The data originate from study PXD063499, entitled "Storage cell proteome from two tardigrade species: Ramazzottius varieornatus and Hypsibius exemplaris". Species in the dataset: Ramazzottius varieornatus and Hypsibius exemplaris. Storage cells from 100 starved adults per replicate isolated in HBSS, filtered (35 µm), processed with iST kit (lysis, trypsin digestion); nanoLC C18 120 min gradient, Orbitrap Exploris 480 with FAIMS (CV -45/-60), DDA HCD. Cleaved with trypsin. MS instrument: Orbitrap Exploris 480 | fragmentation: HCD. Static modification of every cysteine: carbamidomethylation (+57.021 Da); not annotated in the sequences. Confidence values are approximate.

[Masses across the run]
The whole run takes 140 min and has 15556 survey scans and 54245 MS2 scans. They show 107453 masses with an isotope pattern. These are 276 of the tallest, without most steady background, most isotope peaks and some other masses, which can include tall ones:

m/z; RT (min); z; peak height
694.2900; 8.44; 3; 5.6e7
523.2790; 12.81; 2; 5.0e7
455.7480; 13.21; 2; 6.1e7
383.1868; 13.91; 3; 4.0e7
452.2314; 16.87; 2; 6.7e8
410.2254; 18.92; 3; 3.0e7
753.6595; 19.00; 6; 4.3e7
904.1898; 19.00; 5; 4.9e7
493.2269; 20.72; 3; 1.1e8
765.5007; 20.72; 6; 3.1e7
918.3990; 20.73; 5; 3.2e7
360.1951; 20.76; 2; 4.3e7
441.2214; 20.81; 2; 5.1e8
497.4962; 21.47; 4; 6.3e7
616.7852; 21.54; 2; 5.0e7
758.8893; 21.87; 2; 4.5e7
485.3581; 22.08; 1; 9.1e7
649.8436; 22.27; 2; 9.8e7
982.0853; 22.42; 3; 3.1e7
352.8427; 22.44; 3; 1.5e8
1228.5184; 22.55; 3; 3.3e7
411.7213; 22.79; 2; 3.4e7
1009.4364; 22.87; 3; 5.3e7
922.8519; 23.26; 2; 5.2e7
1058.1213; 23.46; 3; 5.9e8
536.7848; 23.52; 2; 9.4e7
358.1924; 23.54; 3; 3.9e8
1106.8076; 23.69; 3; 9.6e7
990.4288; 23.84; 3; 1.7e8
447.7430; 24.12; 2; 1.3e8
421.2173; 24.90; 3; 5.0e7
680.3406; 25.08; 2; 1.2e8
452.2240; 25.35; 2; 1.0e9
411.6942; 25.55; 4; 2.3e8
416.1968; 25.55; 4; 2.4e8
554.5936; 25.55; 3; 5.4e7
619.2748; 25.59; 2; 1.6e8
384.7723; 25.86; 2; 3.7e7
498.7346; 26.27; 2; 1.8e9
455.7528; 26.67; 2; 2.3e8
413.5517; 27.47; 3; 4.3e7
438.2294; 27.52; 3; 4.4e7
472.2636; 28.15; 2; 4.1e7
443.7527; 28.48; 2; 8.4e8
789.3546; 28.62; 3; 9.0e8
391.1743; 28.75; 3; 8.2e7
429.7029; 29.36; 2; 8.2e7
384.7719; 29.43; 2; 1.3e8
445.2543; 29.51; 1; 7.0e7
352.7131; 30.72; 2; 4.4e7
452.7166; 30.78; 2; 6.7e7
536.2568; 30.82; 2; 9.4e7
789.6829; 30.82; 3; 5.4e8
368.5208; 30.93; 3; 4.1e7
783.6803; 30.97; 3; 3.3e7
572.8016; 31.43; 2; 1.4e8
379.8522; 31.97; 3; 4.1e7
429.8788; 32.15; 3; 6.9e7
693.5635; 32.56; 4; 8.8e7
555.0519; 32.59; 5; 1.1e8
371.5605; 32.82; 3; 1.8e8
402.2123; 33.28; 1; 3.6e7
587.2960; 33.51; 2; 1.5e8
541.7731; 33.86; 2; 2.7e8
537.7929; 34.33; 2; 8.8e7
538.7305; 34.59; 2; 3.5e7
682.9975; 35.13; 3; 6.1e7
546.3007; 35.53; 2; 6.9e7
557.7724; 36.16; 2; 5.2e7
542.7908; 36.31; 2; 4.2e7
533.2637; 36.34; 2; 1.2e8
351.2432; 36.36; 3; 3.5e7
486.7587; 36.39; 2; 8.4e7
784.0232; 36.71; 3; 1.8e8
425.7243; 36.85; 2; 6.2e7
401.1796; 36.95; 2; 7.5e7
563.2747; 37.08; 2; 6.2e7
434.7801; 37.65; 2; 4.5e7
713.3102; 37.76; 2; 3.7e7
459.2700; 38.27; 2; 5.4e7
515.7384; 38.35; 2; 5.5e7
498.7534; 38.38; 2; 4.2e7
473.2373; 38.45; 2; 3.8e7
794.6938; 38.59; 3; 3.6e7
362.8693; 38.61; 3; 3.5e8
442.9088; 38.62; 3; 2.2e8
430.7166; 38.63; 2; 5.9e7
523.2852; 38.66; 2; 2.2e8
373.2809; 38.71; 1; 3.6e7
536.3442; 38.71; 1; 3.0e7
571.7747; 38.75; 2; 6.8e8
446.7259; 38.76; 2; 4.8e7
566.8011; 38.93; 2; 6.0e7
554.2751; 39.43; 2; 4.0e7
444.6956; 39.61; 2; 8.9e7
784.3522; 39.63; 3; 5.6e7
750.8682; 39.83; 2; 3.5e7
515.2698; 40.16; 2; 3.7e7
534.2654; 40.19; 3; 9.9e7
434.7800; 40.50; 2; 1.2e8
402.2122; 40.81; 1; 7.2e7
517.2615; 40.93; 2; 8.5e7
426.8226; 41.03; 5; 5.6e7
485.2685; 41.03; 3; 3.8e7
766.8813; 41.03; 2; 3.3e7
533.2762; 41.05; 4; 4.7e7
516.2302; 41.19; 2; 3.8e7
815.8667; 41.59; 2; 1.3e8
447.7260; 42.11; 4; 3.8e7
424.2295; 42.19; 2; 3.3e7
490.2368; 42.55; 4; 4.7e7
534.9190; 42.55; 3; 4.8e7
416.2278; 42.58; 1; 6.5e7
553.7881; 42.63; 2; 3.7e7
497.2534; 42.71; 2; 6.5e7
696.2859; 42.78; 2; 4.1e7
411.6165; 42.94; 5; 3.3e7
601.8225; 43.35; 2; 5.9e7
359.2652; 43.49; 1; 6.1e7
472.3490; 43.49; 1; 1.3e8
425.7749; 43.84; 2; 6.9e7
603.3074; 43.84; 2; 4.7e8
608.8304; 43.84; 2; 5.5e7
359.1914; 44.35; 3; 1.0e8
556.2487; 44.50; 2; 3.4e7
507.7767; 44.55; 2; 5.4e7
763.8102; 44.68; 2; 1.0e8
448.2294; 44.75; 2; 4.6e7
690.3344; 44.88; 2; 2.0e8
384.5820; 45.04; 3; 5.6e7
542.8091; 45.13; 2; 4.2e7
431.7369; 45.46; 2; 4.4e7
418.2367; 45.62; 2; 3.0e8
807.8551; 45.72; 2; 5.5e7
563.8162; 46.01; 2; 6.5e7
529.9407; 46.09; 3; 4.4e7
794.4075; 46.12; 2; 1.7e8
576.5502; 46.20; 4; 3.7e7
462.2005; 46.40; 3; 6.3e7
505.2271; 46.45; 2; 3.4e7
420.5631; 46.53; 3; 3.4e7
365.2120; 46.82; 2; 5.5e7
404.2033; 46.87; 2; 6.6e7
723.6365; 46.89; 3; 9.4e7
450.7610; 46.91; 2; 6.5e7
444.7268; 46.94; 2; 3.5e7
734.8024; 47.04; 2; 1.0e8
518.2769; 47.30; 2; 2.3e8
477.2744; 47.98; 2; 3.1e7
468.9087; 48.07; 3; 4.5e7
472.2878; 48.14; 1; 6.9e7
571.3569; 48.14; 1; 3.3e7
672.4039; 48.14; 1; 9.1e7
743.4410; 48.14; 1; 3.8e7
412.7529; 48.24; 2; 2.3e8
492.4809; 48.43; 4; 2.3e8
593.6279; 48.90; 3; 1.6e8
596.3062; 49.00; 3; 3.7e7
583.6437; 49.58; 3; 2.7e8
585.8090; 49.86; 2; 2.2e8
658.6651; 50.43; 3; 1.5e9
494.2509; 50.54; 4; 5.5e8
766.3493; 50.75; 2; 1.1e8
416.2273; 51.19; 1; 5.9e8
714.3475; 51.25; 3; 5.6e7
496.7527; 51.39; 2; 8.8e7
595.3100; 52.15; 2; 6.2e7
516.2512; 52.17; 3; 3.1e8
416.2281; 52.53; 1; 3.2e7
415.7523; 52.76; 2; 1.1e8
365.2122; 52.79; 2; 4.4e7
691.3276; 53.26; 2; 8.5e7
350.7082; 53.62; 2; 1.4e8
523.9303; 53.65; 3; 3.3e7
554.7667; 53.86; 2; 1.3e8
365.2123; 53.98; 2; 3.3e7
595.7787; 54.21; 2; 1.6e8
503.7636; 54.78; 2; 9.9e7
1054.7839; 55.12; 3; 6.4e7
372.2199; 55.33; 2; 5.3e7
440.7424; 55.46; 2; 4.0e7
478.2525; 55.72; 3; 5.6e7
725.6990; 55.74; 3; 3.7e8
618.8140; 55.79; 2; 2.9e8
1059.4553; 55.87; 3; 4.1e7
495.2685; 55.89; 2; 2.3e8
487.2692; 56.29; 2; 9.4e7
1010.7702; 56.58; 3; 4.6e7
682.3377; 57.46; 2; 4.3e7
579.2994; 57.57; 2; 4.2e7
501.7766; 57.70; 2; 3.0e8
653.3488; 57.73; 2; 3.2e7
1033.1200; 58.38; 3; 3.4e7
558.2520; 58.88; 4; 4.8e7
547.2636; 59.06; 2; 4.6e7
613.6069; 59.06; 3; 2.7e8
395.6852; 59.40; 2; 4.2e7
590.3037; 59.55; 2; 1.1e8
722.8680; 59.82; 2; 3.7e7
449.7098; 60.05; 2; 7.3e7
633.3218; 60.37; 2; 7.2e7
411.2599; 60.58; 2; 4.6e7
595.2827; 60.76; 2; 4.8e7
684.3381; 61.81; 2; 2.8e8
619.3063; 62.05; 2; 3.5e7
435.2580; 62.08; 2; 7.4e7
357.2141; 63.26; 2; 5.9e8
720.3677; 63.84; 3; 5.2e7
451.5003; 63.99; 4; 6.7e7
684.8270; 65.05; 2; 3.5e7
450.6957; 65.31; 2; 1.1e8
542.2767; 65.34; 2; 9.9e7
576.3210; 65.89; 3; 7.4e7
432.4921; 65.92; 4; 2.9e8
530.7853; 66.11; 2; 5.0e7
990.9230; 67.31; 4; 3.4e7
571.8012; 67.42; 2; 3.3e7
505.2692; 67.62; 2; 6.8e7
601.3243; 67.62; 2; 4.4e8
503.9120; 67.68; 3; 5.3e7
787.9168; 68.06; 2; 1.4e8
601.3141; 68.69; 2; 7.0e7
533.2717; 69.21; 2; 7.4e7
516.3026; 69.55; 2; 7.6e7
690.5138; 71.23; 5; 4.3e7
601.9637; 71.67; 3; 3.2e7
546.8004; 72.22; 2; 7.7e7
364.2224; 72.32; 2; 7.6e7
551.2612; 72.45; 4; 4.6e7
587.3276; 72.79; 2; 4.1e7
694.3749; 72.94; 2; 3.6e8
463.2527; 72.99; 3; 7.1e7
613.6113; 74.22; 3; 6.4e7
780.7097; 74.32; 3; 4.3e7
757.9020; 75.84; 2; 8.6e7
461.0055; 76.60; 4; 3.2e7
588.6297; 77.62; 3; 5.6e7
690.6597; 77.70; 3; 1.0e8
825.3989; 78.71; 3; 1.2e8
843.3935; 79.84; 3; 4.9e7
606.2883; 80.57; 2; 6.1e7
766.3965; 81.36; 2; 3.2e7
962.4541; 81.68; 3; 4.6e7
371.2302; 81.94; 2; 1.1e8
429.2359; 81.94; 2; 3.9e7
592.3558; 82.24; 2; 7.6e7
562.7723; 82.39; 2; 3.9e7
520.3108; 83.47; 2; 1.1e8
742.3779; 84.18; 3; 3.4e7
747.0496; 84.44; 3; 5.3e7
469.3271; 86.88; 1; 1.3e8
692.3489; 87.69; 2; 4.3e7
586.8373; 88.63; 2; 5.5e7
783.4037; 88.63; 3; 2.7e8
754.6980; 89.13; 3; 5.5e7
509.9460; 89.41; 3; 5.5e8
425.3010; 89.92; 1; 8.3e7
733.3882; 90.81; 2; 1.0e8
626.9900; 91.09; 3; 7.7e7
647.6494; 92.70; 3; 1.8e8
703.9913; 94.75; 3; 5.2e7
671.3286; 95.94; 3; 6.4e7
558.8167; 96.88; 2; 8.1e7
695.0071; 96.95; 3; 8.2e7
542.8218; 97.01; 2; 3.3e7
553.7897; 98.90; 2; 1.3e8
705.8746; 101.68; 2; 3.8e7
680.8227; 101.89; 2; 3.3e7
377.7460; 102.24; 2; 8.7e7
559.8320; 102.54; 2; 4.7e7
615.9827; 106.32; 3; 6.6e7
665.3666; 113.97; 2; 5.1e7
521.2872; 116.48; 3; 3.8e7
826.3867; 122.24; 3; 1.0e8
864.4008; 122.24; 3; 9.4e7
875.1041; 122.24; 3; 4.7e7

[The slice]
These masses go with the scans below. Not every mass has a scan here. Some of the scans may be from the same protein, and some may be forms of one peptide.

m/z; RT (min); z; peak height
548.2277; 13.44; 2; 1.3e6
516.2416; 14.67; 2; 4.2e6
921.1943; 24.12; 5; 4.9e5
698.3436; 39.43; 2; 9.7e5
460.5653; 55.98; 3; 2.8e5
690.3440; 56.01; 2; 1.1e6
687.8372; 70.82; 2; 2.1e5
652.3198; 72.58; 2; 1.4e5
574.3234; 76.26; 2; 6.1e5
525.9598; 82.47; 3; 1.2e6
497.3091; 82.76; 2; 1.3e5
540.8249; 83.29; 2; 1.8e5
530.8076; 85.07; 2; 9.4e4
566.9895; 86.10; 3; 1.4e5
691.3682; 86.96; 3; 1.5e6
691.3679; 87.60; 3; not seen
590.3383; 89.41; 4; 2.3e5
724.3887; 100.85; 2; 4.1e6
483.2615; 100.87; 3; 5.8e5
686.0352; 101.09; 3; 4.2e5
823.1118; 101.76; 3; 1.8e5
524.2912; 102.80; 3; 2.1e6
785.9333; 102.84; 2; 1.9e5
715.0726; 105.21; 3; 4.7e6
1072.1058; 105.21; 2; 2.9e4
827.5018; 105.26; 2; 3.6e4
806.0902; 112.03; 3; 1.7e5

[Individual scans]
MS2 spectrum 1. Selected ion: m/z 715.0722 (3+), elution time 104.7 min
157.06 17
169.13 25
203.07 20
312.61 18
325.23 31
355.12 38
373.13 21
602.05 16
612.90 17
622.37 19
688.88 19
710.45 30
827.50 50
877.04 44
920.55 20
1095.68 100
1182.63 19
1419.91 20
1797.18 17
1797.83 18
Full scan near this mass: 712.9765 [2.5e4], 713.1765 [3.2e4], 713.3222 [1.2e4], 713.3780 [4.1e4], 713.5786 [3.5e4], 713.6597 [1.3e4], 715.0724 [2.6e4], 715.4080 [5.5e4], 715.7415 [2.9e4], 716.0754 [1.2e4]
Annotated peaks:
1095.68	y10
1419.91	y13 +PVK
710.45	y13²⁺
827.50	y15²⁺ +SF
877.04	y16²⁺ +V
920.55	y17²⁺ +S
203.07	b2 +DS
373.13	b4-H2O
325.23	int. PVK
Putative peptide: DSTSVSFPVKPEVVGQLLIK
Chance of being right: 90%
From: TEP1-F (RvY_13322, A0A1D1VMF5)

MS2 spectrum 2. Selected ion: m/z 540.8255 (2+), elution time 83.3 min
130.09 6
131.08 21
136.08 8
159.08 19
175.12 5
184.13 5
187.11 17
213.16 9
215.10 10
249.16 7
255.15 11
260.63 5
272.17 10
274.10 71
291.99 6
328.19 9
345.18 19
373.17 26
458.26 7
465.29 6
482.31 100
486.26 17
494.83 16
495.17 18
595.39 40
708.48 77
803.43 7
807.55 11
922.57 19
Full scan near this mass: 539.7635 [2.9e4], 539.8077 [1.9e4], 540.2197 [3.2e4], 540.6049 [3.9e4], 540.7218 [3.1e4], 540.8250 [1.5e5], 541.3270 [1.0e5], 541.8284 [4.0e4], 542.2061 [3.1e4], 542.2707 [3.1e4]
Annotated peaks:
175.12	y1 +R
272.17	y2 +P
482.31	y4 +PL
595.39	y5 +I
708.48	y6 +L
807.55	y7 +V
922.57	y8 +D
159.08	b2 +SA
274.10	b3 +D
373.17	b4 +V
486.26	b5 +L
255.15	y2-NH3
465.29	y4-NH3
131.08	a2
345.18	a4
458.26	a5
187.11	int. DV-CO
213.16	int. VL
215.10	int. DV
328.19	int. DVL
Putative peptide: SADVLIPLPR
Chance of being right: 99%
From: TEP1-F (RvY_13322, A0A1D1VMF5)

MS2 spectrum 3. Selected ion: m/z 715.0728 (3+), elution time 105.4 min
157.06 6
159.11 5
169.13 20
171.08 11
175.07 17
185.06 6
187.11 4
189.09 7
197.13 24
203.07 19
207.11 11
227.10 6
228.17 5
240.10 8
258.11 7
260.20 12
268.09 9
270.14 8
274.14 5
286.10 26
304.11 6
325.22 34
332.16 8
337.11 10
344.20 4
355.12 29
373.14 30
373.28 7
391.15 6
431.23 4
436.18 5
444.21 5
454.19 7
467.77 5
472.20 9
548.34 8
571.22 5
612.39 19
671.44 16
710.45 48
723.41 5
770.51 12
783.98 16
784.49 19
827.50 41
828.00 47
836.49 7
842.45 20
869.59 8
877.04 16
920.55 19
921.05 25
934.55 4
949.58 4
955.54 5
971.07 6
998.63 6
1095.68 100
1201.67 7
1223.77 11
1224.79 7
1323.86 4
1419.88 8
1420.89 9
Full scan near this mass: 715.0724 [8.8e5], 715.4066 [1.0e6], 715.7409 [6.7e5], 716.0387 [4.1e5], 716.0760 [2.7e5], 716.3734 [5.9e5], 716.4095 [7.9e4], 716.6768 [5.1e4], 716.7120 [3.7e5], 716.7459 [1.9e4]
The same precursor as scan 1. The peaks in common include scan 1's b2, y10, y13, y13²⁺, y15²⁺, y16²⁺ and y17²⁺.
Annotated peaks:
260.20	y2 +IK
373.28	y3 +L
671.44	y6 +GQL
770.51	y7 +V
869.59	y8 +V
998.63	y9 +E
1095.68	y10 +P
548.34	y10²⁺
1223.77	y11 +K
612.39	y11²⁺
1419.88	y13 +PV
710.45	y13²⁺
783.98	y14²⁺ +F
827.50	y15²⁺ +S
877.04	y16²⁺ +V
920.55	y17²⁺ +S
971.07	y18²⁺ +T
203.07	b2 +DS
304.11	b3 +T
391.15	b4 +S
185.06	b2-H2O
286.10	b3-H2O
373.14	b4-H2O
472.20	b5-H2O
175.07	a2
159.11	int. SV-CO
169.13	int. PV-CO
171.08	int. ST-H2O
187.11	int. SV
189.09	int. ST
197.13	int. PV
227.10	int. PE
228.17	int. VK
274.14	int. SVS
325.22	int. PVK
332.16	int. SFP
344.20	int. FPV
431.23	int. VSFP
784.49	y14²⁺ 13C
828.00	y15²⁺ 13C
921.05	y17²⁺ 13C
1420.89	y13 13C
Putative peptide: DSTSVSFPVKPEVVGQLLIK
Chance of being right: 99%
From: TEP1-F (RvY_13322, A0A1D1VMF5)

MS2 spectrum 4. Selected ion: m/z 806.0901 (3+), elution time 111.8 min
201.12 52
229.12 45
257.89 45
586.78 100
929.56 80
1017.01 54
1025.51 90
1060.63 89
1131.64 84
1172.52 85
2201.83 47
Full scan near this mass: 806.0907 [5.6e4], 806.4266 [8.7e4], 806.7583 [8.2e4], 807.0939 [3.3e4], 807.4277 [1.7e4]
Annotated peaks:
929.56	y8
1060.63	y9 +M
1131.64	y10 +A
229.12	b2 +VE
1025.51	b10
1172.52	b11 +M[Oxidation]
586.78	b11²⁺
201.12	a2
Putative peptide: VETAPHSFVGM[Oxidation]LAMDQSLLLLK
Chance of being right: 90%
From: TEP1-F (RvY_13322, A0A1D1VMF5)

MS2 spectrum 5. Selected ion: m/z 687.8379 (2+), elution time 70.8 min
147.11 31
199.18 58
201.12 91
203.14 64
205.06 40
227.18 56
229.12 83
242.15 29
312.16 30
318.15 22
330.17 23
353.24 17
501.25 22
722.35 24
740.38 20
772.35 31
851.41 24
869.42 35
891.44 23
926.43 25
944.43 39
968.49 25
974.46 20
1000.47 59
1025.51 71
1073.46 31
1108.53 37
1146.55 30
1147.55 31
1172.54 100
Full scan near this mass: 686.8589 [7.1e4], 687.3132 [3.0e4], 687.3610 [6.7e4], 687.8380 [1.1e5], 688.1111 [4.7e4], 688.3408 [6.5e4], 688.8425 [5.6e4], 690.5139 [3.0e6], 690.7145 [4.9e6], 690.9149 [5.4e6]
Compared with scan 4, this peptide measures about 1041.59 Da lighter. The peaks in common include that scan's b2, b10 and b11.
Annotated peaks:
203.14	y2 +LA
740.38	y7
974.46	y9 +PH
1146.55	y11 +TA
229.12	b2 +VE
330.17	b3 +T
722.35	b7
869.42	b8 +F
968.49	b9 +V
1025.51	b10 +G
1172.54	b11 +M[Oxidation]
312.16	b3-H2O
851.41	b8-H2O
201.12	a2
205.06	int. GM[Oxidation]
318.15	int. GM[Oxidation]L
1147.55	y11 13C
Putative peptide: VETAPHSFVGM[Oxidation]LA
Chance of being right: 99%
From: TEP1-F (RvY_13322, A0A1D1VMF5)

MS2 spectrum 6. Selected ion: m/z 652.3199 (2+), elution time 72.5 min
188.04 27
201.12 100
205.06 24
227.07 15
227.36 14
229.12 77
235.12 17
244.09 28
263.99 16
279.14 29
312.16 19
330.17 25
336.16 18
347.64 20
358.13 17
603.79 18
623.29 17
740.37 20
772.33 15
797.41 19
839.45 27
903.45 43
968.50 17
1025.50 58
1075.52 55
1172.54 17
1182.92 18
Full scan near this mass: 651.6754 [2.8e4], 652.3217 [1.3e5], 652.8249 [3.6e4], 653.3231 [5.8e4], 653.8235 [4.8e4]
Relative to scan 5, the neutral mass is about 71.04 Da lighter. Shared peaks include that scan's b2, b3, b9, b10 and b11. Shifted by that mass: scan 5's y11 to 1075.52 (y10 here).
Annotated peaks:
279.14	y2 +M[Oxidation]L
336.16	y3 +G
903.45	y8
1075.52	y10 +TA
229.12	b2 +VE
330.17	b3 +T
968.50	b9
1025.50	b10 +G
1172.54	b11 +M[Oxidation]
312.16	b3-H2O
201.12	a2
205.06	int. GM[Oxidation]
235.12	int. PH
Putative peptide: VETAPHSFVGM[Oxidation]L
Chance of being right: 99%
From: TEP1-F (RvY_13322, A0A1D1VMF5)

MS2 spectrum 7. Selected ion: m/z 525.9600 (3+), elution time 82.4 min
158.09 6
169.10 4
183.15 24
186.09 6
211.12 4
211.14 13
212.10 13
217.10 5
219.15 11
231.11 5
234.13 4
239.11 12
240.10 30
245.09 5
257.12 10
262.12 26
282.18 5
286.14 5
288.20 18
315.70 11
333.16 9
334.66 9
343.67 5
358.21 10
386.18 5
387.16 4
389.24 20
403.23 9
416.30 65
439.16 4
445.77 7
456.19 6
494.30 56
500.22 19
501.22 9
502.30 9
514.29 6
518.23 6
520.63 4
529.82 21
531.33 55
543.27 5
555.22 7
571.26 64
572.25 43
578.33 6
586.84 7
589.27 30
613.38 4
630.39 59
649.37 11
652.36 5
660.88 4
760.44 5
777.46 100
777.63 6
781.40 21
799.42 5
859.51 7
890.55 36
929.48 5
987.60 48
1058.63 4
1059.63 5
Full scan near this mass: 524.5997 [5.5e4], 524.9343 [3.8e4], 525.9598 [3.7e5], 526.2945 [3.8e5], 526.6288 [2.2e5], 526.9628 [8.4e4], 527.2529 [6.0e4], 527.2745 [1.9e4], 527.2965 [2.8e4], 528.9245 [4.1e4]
Annotated peaks:
416.30	y3 +LRK
531.33	y4 +D
630.39	y5 +V
315.70	y5²⁺
777.46	y6 +F
389.24	y6²⁺
890.55	y7 +L
445.77	y7²⁺
987.60	y8 +P
494.30	y8²⁺
1058.63	y9 +A
529.82	y9²⁺
586.84	y10²⁺ +N
257.12	b2 +QQ
518.23	b4 +FN
589.27	b5 +A
799.42	b7 +PL
760.44	y6-NH3
578.33	y10-NH3²⁺
239.11	b2-H2O
240.10	b2-NH3
386.18	b3-H2O
387.16	b3-NH3
500.22	b4-H2O
571.26	b5-H2O
572.25	b5-NH3
781.40	b7-H2O
158.09	int. NA-CO
169.10	int. AP
183.15	int. PL-CO
186.09	int. NA
211.14	int. PL
234.13	int. FN-CO
262.12	int. FN
282.18	int. APL
333.16	int. FNA
358.21	int. PLF
1059.63	y9 13C
Putative peptide: QQFNAPLFVDLRK
Chance of being right: 99%
From: TEP1-F (RvY_13322, A0A1D1VMF5)

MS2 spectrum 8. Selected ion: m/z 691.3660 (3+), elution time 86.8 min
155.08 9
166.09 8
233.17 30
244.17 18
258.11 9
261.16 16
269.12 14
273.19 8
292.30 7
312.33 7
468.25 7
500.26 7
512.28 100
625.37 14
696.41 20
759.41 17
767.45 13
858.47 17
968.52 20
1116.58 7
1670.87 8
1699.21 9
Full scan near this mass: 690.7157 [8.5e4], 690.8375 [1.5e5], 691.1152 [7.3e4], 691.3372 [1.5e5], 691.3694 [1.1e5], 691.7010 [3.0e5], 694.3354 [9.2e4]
Annotated peaks:
244.17	y2 +PK
512.28	y5 +PGN
625.37	y6 +I
696.41	y7 +A
767.45	y8 +A
968.52	y10 +SN
261.16	b2 +FL
759.41	b7
858.47	b8 +V
233.17	a2
269.12	int. PGN
Putative peptide: FLEQAGLVVM[Oxidation]SNAAIPGNPK
Chance of being right: 90%
From: TEP1-F (RvY_13322, A0A1D1VMF5)

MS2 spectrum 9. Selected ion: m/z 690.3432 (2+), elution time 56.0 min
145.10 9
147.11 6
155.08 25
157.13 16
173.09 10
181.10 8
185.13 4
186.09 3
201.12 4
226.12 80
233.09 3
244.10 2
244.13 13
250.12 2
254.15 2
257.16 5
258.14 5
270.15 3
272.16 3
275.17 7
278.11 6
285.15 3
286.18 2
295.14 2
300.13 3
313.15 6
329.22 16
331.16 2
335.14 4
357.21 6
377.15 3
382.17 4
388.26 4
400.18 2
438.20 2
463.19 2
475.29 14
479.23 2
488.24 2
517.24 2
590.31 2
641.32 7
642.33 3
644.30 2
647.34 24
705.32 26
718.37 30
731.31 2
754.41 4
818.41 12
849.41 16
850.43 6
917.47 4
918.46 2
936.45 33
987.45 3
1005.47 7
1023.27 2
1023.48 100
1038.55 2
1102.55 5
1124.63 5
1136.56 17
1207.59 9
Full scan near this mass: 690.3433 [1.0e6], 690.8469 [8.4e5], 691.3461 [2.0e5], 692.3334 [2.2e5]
Annotated peaks:
147.11	y1 +K
275.17	y2 +Q
388.26	y3 +L
475.29	y4 +S
590.31	y5 +D
647.34	y6 +G
718.37	y7 +A
849.41	y8 +M
936.45	y9 +S
1023.48	y10 +S
1136.56	y11 +I
1207.59	y12 +A
173.09	b2 +AT
244.13	b3 +A
357.21	b4 +I
257.16	y2-H2O
258.14	y2-NH3
1005.47	y10-H2O
155.08	b2-H2O
226.12	b3-H2O
644.30	b7-H2O
145.10	a2
329.22	a4
157.13	int. AI-CO
185.13	int. AI
201.12	int. IS
254.15	int. AIS-H2O
272.16	int. AIS
286.18	int. TAI
377.15	int. SSMA
Putative peptide: ATAISSMAGDSLQK
Chance of being right: 99%
From: TEP1-F (RvY_13322, A0A1D1VMF5)
Likely also present: YNGQVLPEAM[Oxidation]NK [z=2] - b2 278.11, b3 335.14, b4 463.19, y4 479.23, y6 705.32, y7 818.41, y8 917.47, y10 1102.55

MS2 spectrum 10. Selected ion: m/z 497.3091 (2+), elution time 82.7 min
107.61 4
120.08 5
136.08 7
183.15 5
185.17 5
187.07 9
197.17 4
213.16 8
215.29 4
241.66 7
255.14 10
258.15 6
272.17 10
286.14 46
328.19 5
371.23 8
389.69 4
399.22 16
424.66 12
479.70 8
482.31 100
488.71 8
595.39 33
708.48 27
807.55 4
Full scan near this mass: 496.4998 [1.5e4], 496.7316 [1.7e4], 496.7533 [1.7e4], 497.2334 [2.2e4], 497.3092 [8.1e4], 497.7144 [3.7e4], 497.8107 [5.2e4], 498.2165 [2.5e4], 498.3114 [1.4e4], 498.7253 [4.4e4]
Against scan 2, this peptide measures about 87.03 Da lighter. Recurring here: that scan's y2, y4, y5, y6 and y7. Moved by the same mass: that scan's b3 to 187.07 (b2 here), b4 to 286.14 (b3 here), b5 to 399.22 (b4 here).
Annotated peaks:
272.17	y2 +PR
482.31	y4 +PL
241.66	y4²⁺
595.39	y5 +I
708.48	y6 +L
807.55	y7 +V
187.07	b2 +AD
286.14	b3 +V
399.22	b4 +L
255.14	y2-NH3
258.15	a3
371.23	a4
185.17	int. VL-CO
213.16	int. VL
328.19	int. DVL
Putative peptide: ADVLIPLPR
Chance of being right: 99%
From: TEP1-F (RvY_13322, A0A1D1VMF5)

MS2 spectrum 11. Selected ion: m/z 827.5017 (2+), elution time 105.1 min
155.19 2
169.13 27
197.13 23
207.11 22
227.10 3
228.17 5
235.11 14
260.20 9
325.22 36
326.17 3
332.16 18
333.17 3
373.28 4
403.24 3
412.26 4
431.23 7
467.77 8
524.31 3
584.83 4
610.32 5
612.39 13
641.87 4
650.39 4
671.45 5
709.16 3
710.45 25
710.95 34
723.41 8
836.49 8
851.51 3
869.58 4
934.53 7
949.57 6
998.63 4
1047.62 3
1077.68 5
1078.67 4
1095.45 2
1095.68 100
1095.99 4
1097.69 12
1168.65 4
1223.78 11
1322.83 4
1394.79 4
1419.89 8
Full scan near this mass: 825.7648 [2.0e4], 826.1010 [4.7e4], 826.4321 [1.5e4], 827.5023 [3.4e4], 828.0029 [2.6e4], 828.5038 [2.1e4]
Relative to scan 1, the neutral mass is about 489.21 Da lighter. The peaks in common include scan 1's y10, y13 and y13²⁺.
Annotated peaks:
260.20	y2 +IK
373.28	y3 +L
671.45	y6 +GQL
869.58	y8 +VV
998.63	y9 +E
1095.68	y10 +P
1223.78	y11 +K
612.39	y11²⁺
1322.83	y12 +V
1419.89	y13 +P
710.45	y13²⁺
235.11	b2 +SF
332.16	b3 +P
431.23	b4 +V
1168.65	b11
584.83	b11²⁺
1394.79	b13 +LL
1077.68	y10-H2O
1078.67	y10-NH3
207.11	a2
403.24	a4
169.13	int. PV-CO
197.13	int. PV
227.10	int. PE
228.17	int. VK
325.22	int. PVK
326.17	int. PEV
412.26	int. GQLL
610.32	int. PEVVGQ
650.39	int. PVKPEV
710.95	y13²⁺ 13C
Putative peptide: SFPVKPEVVGQLLIK
Chance of being right: 99%
From: TEP1-F (RvY_13322, A0A1D1VMF5)

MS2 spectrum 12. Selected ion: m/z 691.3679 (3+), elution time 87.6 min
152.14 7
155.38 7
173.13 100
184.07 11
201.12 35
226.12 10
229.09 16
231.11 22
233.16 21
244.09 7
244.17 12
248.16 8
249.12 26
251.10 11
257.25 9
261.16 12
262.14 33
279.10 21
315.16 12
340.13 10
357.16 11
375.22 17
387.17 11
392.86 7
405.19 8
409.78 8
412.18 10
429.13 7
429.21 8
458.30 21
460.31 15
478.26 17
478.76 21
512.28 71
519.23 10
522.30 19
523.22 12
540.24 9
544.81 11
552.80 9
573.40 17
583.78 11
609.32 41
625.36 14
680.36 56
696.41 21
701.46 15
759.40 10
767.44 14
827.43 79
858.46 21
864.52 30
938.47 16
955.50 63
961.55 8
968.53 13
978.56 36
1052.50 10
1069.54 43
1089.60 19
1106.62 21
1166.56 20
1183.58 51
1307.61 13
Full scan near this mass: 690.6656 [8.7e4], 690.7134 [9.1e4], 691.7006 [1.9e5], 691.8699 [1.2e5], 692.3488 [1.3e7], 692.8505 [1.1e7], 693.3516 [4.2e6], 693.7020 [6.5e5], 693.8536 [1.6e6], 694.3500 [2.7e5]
The same precursor as scan 8. The peaks in common include scan 8's b7, b8, y2, y5, y6, y7, y8 and y10.
Annotated peaks:
244.17	y2 +PK
512.28	y5 +PGN
625.36	y6 +I
696.41	y7 +A
767.44	y8 +A
968.53	y10 +SN
261.16	b2 +FL
759.40	b7
858.46	b8 +V
233.16	a2
Putative peptide: FLEQAGLVVM[Oxidation]SNAAIPGNPK
Chance of being right: 90%
From: TEP1-F (RvY_13322, A0A1D1VMF5)
Likely also present: SLNNQFASFIDK [z=2] - b2 201.12, y2 262.14, b3 315.16, y3 375.22, b4 429.21, y5 609.32, y6 680.36, y7 827.43, y10 1183.58

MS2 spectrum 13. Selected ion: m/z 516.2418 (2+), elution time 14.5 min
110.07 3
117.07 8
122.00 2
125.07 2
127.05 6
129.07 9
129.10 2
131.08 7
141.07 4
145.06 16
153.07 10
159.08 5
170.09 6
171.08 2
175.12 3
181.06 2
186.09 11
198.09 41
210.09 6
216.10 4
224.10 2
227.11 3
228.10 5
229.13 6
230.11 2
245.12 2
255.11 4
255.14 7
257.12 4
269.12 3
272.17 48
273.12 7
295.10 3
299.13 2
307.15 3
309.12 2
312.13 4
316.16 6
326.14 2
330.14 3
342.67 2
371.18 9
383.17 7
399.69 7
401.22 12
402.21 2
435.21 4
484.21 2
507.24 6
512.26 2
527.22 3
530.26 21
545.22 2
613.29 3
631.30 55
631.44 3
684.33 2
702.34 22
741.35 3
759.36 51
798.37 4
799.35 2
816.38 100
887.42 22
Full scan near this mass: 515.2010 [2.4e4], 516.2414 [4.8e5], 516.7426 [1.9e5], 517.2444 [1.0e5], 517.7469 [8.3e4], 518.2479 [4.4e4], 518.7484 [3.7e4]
Annotated peaks:
175.12	y1 +R
272.17	y2 +P
401.22	y3 +E
530.26	y4 +E
631.30	y5 +T
316.16	y5²⁺
702.34	y6 +A
759.36	y7 +G
816.38	y8 +G
887.42	y9 +A
145.06	b2 +GS
216.10	b3 +A
273.12	b4 +G
330.14	b5 +G
255.14	y2-NH3
613.29	y5-H2O
307.15	y5-H2O²⁺
684.33	y6-H2O
342.67	y6-H2O²⁺
741.35	y7-H2O
371.18	y7-H2O²⁺
798.37	y8-H2O
399.69	y8-H2O²⁺
435.21	y9-H2O²⁺
127.05	b2-H2O
198.09	b3-H2O
255.11	b4-H2O
312.13	b5-H2O
383.17	b6-H2O
484.21	b7-H2O
117.07	a2
245.12	a4
507.24	p-H2O²⁺
129.07	int. AG
131.08	int. SA-CO
141.07	int. SA-H2O
159.08	int. SA
186.09	int. AGG
230.11	int. GAT
257.12	int. AGGA
Putative peptide: GSAGGATEEPR
Chance of being right: 99%
From: TEP1-F (RvY_13322, A0A1D1VMF5)

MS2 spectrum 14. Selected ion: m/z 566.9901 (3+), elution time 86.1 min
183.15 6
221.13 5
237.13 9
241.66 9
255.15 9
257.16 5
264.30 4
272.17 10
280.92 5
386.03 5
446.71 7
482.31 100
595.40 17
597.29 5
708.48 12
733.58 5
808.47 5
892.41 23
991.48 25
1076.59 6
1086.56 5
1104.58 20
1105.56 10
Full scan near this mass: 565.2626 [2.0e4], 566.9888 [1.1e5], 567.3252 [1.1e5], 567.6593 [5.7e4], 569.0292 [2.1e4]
Compared with scan 2, this peptide measures about 618.31 Da heavier. Recurring here: scan 2's y2, y4, y5 and y6. Shifted by that mass: that scan's b3 to 892.41 (b8 here), b4 to 991.48 (b9 here), b5 to 1104.58 (b10 here).
Annotated peaks:
272.17	y2 +PR
482.31	y4 +PL
241.66	y4²⁺
595.40	y5 +I
708.48	y6 +L
257.16	b2 +KQ
892.41	b8
446.71	b8²⁺
991.48	b9 +V
1104.58	b10 +L
255.15	y2-NH3
1086.56	b10-H2O
Putative peptide: KQNTFSADVLIPLPR
Chance of being right: 90%
From: TEP1-F (RvY_13322, A0A1D1VMF5)

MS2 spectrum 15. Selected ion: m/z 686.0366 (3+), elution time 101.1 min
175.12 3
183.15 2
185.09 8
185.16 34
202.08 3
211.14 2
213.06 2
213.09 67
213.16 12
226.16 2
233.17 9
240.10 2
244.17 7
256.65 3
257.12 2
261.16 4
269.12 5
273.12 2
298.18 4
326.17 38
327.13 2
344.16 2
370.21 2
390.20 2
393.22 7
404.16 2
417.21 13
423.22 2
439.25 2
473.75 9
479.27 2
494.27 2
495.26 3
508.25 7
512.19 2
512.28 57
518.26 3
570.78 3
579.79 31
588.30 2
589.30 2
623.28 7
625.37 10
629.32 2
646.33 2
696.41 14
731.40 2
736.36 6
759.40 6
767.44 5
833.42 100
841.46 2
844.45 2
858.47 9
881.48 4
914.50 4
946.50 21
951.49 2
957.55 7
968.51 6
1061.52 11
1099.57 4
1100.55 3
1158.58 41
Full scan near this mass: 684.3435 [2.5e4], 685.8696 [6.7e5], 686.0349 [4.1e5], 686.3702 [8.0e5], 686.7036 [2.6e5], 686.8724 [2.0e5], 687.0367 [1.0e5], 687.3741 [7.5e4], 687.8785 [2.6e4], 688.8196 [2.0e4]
Compared with scan 8, the neutral mass is about 15.99 Da lighter. Recurring here: scan 8's b7, b8, y2, y5, y6, y7, y8 and y10.
Annotated peaks:
244.17	y2 +PK
512.28	y5 +PGN
256.65	y5²⁺
625.37	y6 +I
696.41	y7 +A
767.44	y8 +A
881.48	y9 +N
968.51	y10 +S
1099.57	y11 +M
261.16	b2 +FL
390.20	b3 +E
518.26	b4 +Q
589.30	b5 +A
646.33	b6 +G
759.40	b7 +L
858.47	b8 +V
957.55	b9 +V
226.16	y2-H2O
495.26	y5-NH3
951.49	y10-NH3
946.50	y19-NH3²⁺
1158.58	b11-NH3
233.17	a2
257.12	int. QAG
269.12	int. PGN
273.12	int. SNA
344.16	int. SNAA
370.21	int. QAGL
404.16	int. MSNA
Putative peptide: FLEQAGLVVMSNAAIPGNPK
Chance of being right: 99%
From: TEP1-F (RvY_13322, A0A1D1VMF5)

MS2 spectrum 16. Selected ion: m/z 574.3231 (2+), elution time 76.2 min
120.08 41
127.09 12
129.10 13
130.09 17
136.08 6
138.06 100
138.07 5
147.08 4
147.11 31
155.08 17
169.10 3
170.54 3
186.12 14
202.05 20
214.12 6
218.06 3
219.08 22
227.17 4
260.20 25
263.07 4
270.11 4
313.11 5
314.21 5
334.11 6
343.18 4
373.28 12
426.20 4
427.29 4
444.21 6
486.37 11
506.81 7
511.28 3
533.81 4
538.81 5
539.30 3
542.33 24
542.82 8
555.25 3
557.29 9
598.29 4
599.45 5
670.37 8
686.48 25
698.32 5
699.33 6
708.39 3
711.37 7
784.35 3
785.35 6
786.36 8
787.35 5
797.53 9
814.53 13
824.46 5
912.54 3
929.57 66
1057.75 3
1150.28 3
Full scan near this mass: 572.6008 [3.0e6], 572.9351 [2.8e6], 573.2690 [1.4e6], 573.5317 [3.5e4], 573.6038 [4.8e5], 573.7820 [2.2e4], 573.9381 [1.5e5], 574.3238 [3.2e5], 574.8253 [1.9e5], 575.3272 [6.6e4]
Annotated peaks:
147.11	y1 +K
260.20	y2 +L
373.28	y3 +L
486.37	y4 +L
599.45	y5 +L
686.48	y6 +S
814.53	y7 +Q
929.57	y8 +D
538.81	y9²⁺ +M[Oxidation]
219.08	b2 +AM[Oxidation]
334.11	b3 +D
129.10	y1-H2O
130.09	y1-NH3
912.54	y8-NH3
506.81	y9-CH4SO²⁺
155.08	b2-CH4SO
270.11	b3-CH4SO
598.29	b6-CH4SO
711.37	b7-CH4SO
824.46	b8-CH4SO
314.21	int. SLL
427.29	int. SLLL
444.21	int. DQSL
Putative peptide: AM[Oxidation]DQSLLLLK
Chance of being right: 99%
From: TEP1-F (RvY_13322, A0A1D1VMF5)

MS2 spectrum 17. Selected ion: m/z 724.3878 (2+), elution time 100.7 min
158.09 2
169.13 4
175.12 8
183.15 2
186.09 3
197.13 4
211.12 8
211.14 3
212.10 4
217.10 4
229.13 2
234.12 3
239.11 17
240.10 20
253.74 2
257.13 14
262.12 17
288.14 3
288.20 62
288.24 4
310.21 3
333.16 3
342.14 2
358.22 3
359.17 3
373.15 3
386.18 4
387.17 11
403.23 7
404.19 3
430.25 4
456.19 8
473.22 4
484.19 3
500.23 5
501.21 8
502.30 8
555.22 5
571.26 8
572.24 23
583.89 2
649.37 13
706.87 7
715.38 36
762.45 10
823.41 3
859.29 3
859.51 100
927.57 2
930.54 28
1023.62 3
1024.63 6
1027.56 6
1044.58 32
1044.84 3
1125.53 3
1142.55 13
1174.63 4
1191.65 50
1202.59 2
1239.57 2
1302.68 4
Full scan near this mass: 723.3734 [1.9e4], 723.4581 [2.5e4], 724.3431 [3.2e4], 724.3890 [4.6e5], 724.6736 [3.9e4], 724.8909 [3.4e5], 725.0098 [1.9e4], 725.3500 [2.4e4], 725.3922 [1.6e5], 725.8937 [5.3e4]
Relative to scan 7, the neutral mass is about 128.10 Da lighter. Recurring here: that scan's b2. Moved by the same mass: scan 7's y3 to 288.20 (y2 here), y4 to 403.23 (y3 here), y5 to 502.30 (y4 here), y6 to 649.37 (y5 here), y7 to 762.45 (y6 here).
Annotated peaks:
175.12	y1 +R
288.20	y2 +L
403.23	y3 +D
502.30	y4 +V
649.37	y5 +F
762.45	y6 +L
859.51	y7 +P
430.25	y7²⁺
930.54	y8 +A
1044.58	y9 +N
1191.65	y10 +F
257.13	b2 +QQ
404.19	b3 +F
158.09	y1-NH3
1027.56	y9-NH3
1174.63	y10-NH3
1302.68	y11-NH3
239.11	b2-H2O
240.10	b2-NH3
386.18	b3-H2O
387.17	b3-NH3
500.23	b4-H2O
501.21	b4-NH3
571.26	b5-H2O
572.24	b5-NH3
1142.55	b10-H2O
229.13	a2
715.38	p-H2O²⁺
183.15	int. PL-CO
186.09	int. NA
211.14	int. PL
234.12	int. FN-CO
262.12	int. FN
333.16	int. FNA
358.22	int. PLF
Putative peptide: QQFNAPLFVDLR
Chance of being right: 99%
From: TEP1-F (RvY_13322, A0A1D1VMF5)

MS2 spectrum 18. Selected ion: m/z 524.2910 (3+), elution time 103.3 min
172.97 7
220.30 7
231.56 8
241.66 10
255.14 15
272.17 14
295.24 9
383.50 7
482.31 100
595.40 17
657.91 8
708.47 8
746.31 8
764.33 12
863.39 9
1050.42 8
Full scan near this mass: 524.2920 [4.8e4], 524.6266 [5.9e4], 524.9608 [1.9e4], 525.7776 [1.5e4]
Against scan 14, the neutral mass is about 128.10 Da lighter. Recurring here: scan 14's y2, y4, y4²⁺, y5 and y6. Moved by the same mass: scan 14's b8 to 764.33 (b7 here), b9 to 863.39 (b8 here).
Annotated peaks:
272.17	y2 +PR
482.31	y4 +PL
241.66	y4²⁺
595.40	y5 +I
708.47	y6 +L
764.33	b7
863.39	b8 +V
255.14	y2-NH3
746.31	b7-H2O
Putative peptide: QNTFSADVLIPLPR
Chance of being right: 90%
From: TEP1-F (RvY_13322, A0A1D1VMF5)

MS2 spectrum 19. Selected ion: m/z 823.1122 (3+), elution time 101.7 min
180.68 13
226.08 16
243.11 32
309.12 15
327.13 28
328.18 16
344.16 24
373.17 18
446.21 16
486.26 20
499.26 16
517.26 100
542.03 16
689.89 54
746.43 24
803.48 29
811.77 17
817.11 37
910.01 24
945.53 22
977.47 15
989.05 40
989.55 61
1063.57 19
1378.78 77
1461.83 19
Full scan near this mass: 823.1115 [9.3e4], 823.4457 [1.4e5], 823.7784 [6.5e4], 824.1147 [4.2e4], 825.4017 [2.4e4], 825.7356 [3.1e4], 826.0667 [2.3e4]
Annotated peaks:
517.26	y5
1378.78	y13
689.89	y13²⁺
746.43	y14²⁺ +I
910.01	y17²⁺ +DVL
945.53	y18²⁺ +A
989.05	y19²⁺ +S
243.11	b2 +QN
344.16	b3 +T
499.26	y5-H2O
226.08	b2-NH3
327.13	b3-NH3
817.11	p-H2O³⁺
328.18	int. DVL
373.17	int. SADV
989.55	y19²⁺ 13C
Putative peptide: QNTFSADVLIPLPRADIVPGSEK
Chance of being right: 90%
From: TEP1-F (RvY_13322, A0A1D1VMF5)

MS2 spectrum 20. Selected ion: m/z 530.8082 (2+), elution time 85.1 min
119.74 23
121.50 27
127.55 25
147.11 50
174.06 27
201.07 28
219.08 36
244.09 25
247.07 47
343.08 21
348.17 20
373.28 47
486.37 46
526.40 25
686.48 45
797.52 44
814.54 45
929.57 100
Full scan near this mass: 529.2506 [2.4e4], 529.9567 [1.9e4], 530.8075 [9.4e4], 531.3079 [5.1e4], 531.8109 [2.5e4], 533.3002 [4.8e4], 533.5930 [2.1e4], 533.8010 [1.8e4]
Compared with scan 16, the neutral mass is about 87.03 Da lighter. The peaks in common include that scan's y1, y3, y4, y6, y7 and y8. Shifted by that mass: that scan's b3 to 247.07 (b2 here).
Annotated peaks:
147.11	y1 +K
373.28	y3 +LL
486.37	y4 +L
686.48	y6 +SL
814.54	y7 +Q
929.57	y8 +D
247.07	b2 +MD
797.52	y7-NH3
219.08	a2
244.09	int. DQ
Putative peptide: MDQSLLLLK
Chance of being right: 99%
From: TEP1-F (RvY_13322, A0A1D1VMF5)

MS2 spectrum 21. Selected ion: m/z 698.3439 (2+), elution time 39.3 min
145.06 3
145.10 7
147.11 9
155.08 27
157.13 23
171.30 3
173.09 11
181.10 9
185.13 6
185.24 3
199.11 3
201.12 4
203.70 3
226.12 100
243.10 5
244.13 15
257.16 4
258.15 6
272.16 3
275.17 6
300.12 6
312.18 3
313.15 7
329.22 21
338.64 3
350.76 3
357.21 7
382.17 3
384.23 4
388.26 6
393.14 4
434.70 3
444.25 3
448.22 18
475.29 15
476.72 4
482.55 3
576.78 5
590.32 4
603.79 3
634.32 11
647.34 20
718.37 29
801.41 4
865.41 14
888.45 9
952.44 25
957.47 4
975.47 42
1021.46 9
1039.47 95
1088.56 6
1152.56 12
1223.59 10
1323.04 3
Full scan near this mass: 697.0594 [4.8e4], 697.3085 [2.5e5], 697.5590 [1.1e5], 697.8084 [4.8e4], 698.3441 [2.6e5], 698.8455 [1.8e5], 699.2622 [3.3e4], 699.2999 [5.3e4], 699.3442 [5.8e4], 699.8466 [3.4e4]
Relative to scan 9, this peptide measures about 16.00 Da heavier. Recurring here: that scan's b4, y1, y2, y3, y4, y5, y6 and y7. Shifted by that mass: that scan's y8 to 865.41, y9 to 952.44, y10 to 1039.47, y11 to 1152.56, y12 to 1223.59.
Annotated peaks:
147.11	y1 +K
275.17	y2 +Q
388.26	y3 +L
475.29	y4 +S
590.32	y5 +D
647.34	y6 +G
718.37	y7 +A
865.41	y8 +M[Oxidation]
952.44	y9 +S
476.72	y9²⁺
1039.47	y10 +S
1152.56	y11 +I
576.78	y11²⁺
1223.59	y12 +A
173.09	b2 +AT
244.13	b3 +A
357.21	b4 +I
444.25	b5 +S
257.16	y2-H2O
258.15	y2-NH3
801.41	y8-CH4SO
975.47	y10-CH4SO
1021.46	y10-H2O
1088.56	y11-CH4SO
603.79	y12-NH3²⁺
155.08	b2-H2O
226.12	b3-H2O
145.10	a2
329.22	a4
157.13	int. AI-CO
185.13	int. AI
201.12	int. IS
272.16	int. AIS
393.14	int. SSM[Oxidation]A
Putative peptide: ATAISSM[Oxidation]AGDSLQK
Chance of being right: 99%
From: TEP1-F (RvY_13322, A0A1D1VMF5)

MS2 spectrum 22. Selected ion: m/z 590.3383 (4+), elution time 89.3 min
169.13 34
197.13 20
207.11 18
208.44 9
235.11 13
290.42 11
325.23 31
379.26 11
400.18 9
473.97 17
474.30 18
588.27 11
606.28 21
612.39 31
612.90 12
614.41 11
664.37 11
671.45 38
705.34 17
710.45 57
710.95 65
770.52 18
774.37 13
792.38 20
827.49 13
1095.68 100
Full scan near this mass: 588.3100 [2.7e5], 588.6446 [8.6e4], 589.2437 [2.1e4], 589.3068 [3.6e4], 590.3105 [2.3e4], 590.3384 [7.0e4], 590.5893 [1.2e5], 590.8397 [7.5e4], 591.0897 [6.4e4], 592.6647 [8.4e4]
Compared with scan 3, the neutral mass is about 215.13 Da heavier. Recurring here: that scan's y6, y7, y10, y11²⁺, y13²⁺ and y15²⁺. Shifted by that mass: that scan's b4 to 606.28 (b6 here).
Annotated peaks:
671.45	y6
770.52	y7 +V
1095.68	y10 +PEV
612.39	y11²⁺ +K
710.45	y13²⁺ +PV
473.97	y13³⁺
827.49	y15²⁺ +SF
606.28	b6
705.34	b7 +V
792.38	b8 +S
400.18	b4-H2O
588.27	b6-H2O
774.37	b8-H2O
169.13	int. PV-CO
197.13	int. PV
207.11	int. SF-CO
235.11	int. SF
325.23	int. PVK
710.95	y13²⁺ 13C
Putative peptide: SKDSTSVSFPVKPEVVGQLLIK
Chance of being right: 90%
From: TEP1-F (RvY_13322, A0A1D1VMF5)

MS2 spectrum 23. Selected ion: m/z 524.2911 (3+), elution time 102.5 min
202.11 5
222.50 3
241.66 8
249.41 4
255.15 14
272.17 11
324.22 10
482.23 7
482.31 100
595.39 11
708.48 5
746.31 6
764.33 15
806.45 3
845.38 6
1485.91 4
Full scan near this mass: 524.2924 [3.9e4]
The same precursor as scan 18. Recurring here: that scan's b7, y2, y4, y4²⁺, y5 and y6.
Annotated peaks:
272.17	y2 +PR
482.31	y4 +PL
241.66	y4²⁺
595.39	y5 +I
708.48	y6 +L
764.33	b7
255.15	y2-NH3
746.31	b7-H2O
845.38	b8-H2O
Putative peptide: QNTFSADVLIPLPR
Chance of being right: 90%
From: TEP1-F (RvY_13322, A0A1D1VMF5)

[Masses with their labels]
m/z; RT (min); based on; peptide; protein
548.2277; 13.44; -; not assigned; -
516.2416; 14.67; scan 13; GSAGGATEEPR; TEP1-F (A0A1D1VMF5)
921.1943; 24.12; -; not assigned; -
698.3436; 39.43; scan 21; ATAISSM[Oxidation]AGDSLQK; TEP1-F (A0A1D1VMF5)
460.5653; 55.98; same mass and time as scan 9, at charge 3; ATAISSMAGDSLQK; TEP1-F (A0A1D1VMF5)
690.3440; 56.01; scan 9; ATAISSMAGDSLQK; TEP1-F (A0A1D1VMF5)
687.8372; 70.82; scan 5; VETAPHSFVGM[Oxidation]LA; TEP1-F (A0A1D1VMF5)
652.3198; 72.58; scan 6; VETAPHSFVGM[Oxidation]L; TEP1-F (A0A1D1VMF5)
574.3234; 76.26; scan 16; AM[Oxidation]DQSLLLLK; TEP1-F (A0A1D1VMF5)
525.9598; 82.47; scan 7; QQFNAPLFVDLRK; TEP1-F (A0A1D1VMF5)
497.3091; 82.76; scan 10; ADVLIPLPR; TEP1-F (A0A1D1VMF5)
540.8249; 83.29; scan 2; SADVLIPLPR; TEP1-F (A0A1D1VMF5)
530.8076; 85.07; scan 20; MDQSLLLLK; TEP1-F (A0A1D1VMF5)
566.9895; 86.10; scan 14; KQNTFSADVLIPLPR; TEP1-F (A0A1D1VMF5)
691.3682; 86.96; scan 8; FLEQAGLVVM[Oxidation]SNAAIPGNPK; TEP1-F (A0A1D1VMF5)
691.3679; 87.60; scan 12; FLEQAGLVVM[Oxidation]SNAAIPGNPK; TEP1-F (A0A1D1VMF5)
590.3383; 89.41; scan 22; SKDSTSVSFPVKPEVVGQLLIK; TEP1-F (A0A1D1VMF5)
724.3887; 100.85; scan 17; QQFNAPLFVDLR; TEP1-F (A0A1D1VMF5)
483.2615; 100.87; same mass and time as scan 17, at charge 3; QQFNAPLFVDLR; TEP1-F (A0A1D1VMF5)
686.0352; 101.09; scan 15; FLEQAGLVVMSNAAIPGNPK; TEP1-F (A0A1D1VMF5)
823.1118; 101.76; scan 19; QNTFSADVLIPLPRADIVPGSEK; TEP1-F (A0A1D1VMF5)
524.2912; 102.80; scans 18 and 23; QNTFSADVLIPLPR; TEP1-F (A0A1D1VMF5)
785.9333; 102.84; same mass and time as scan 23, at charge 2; QNTFSADVLIPLPR; TEP1-F (A0A1D1VMF5)
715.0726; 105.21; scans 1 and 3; DSTSVSFPVKPEVVGQLLIK; TEP1-F (A0A1D1VMF5)
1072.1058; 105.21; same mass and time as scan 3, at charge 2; DSTSVSFPVKPEVVGQLLIK; TEP1-F (A0A1D1VMF5)
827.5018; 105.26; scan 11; SFPVKPEVVGQLLIK; TEP1-F (A0A1D1VMF5)
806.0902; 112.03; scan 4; VETAPHSFVGM[Oxidation]LAMDQSLLLLK; TEP1-F (A0A1D1VMF5)

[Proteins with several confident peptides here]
- Scans 1, 2, 3, 4, 5, 6, 7, 8, 9, 10, 11, 12, 13, 14, 15, 16, 17, 18, 19, 20, 21, 22 and 23: 18 peptides of TEP1-F (RvY_13322, A0A1D1VMF5). These scans cover residues 619-640, 684-703, 768-778, 902-937 and 948-983 of its 1512 residues.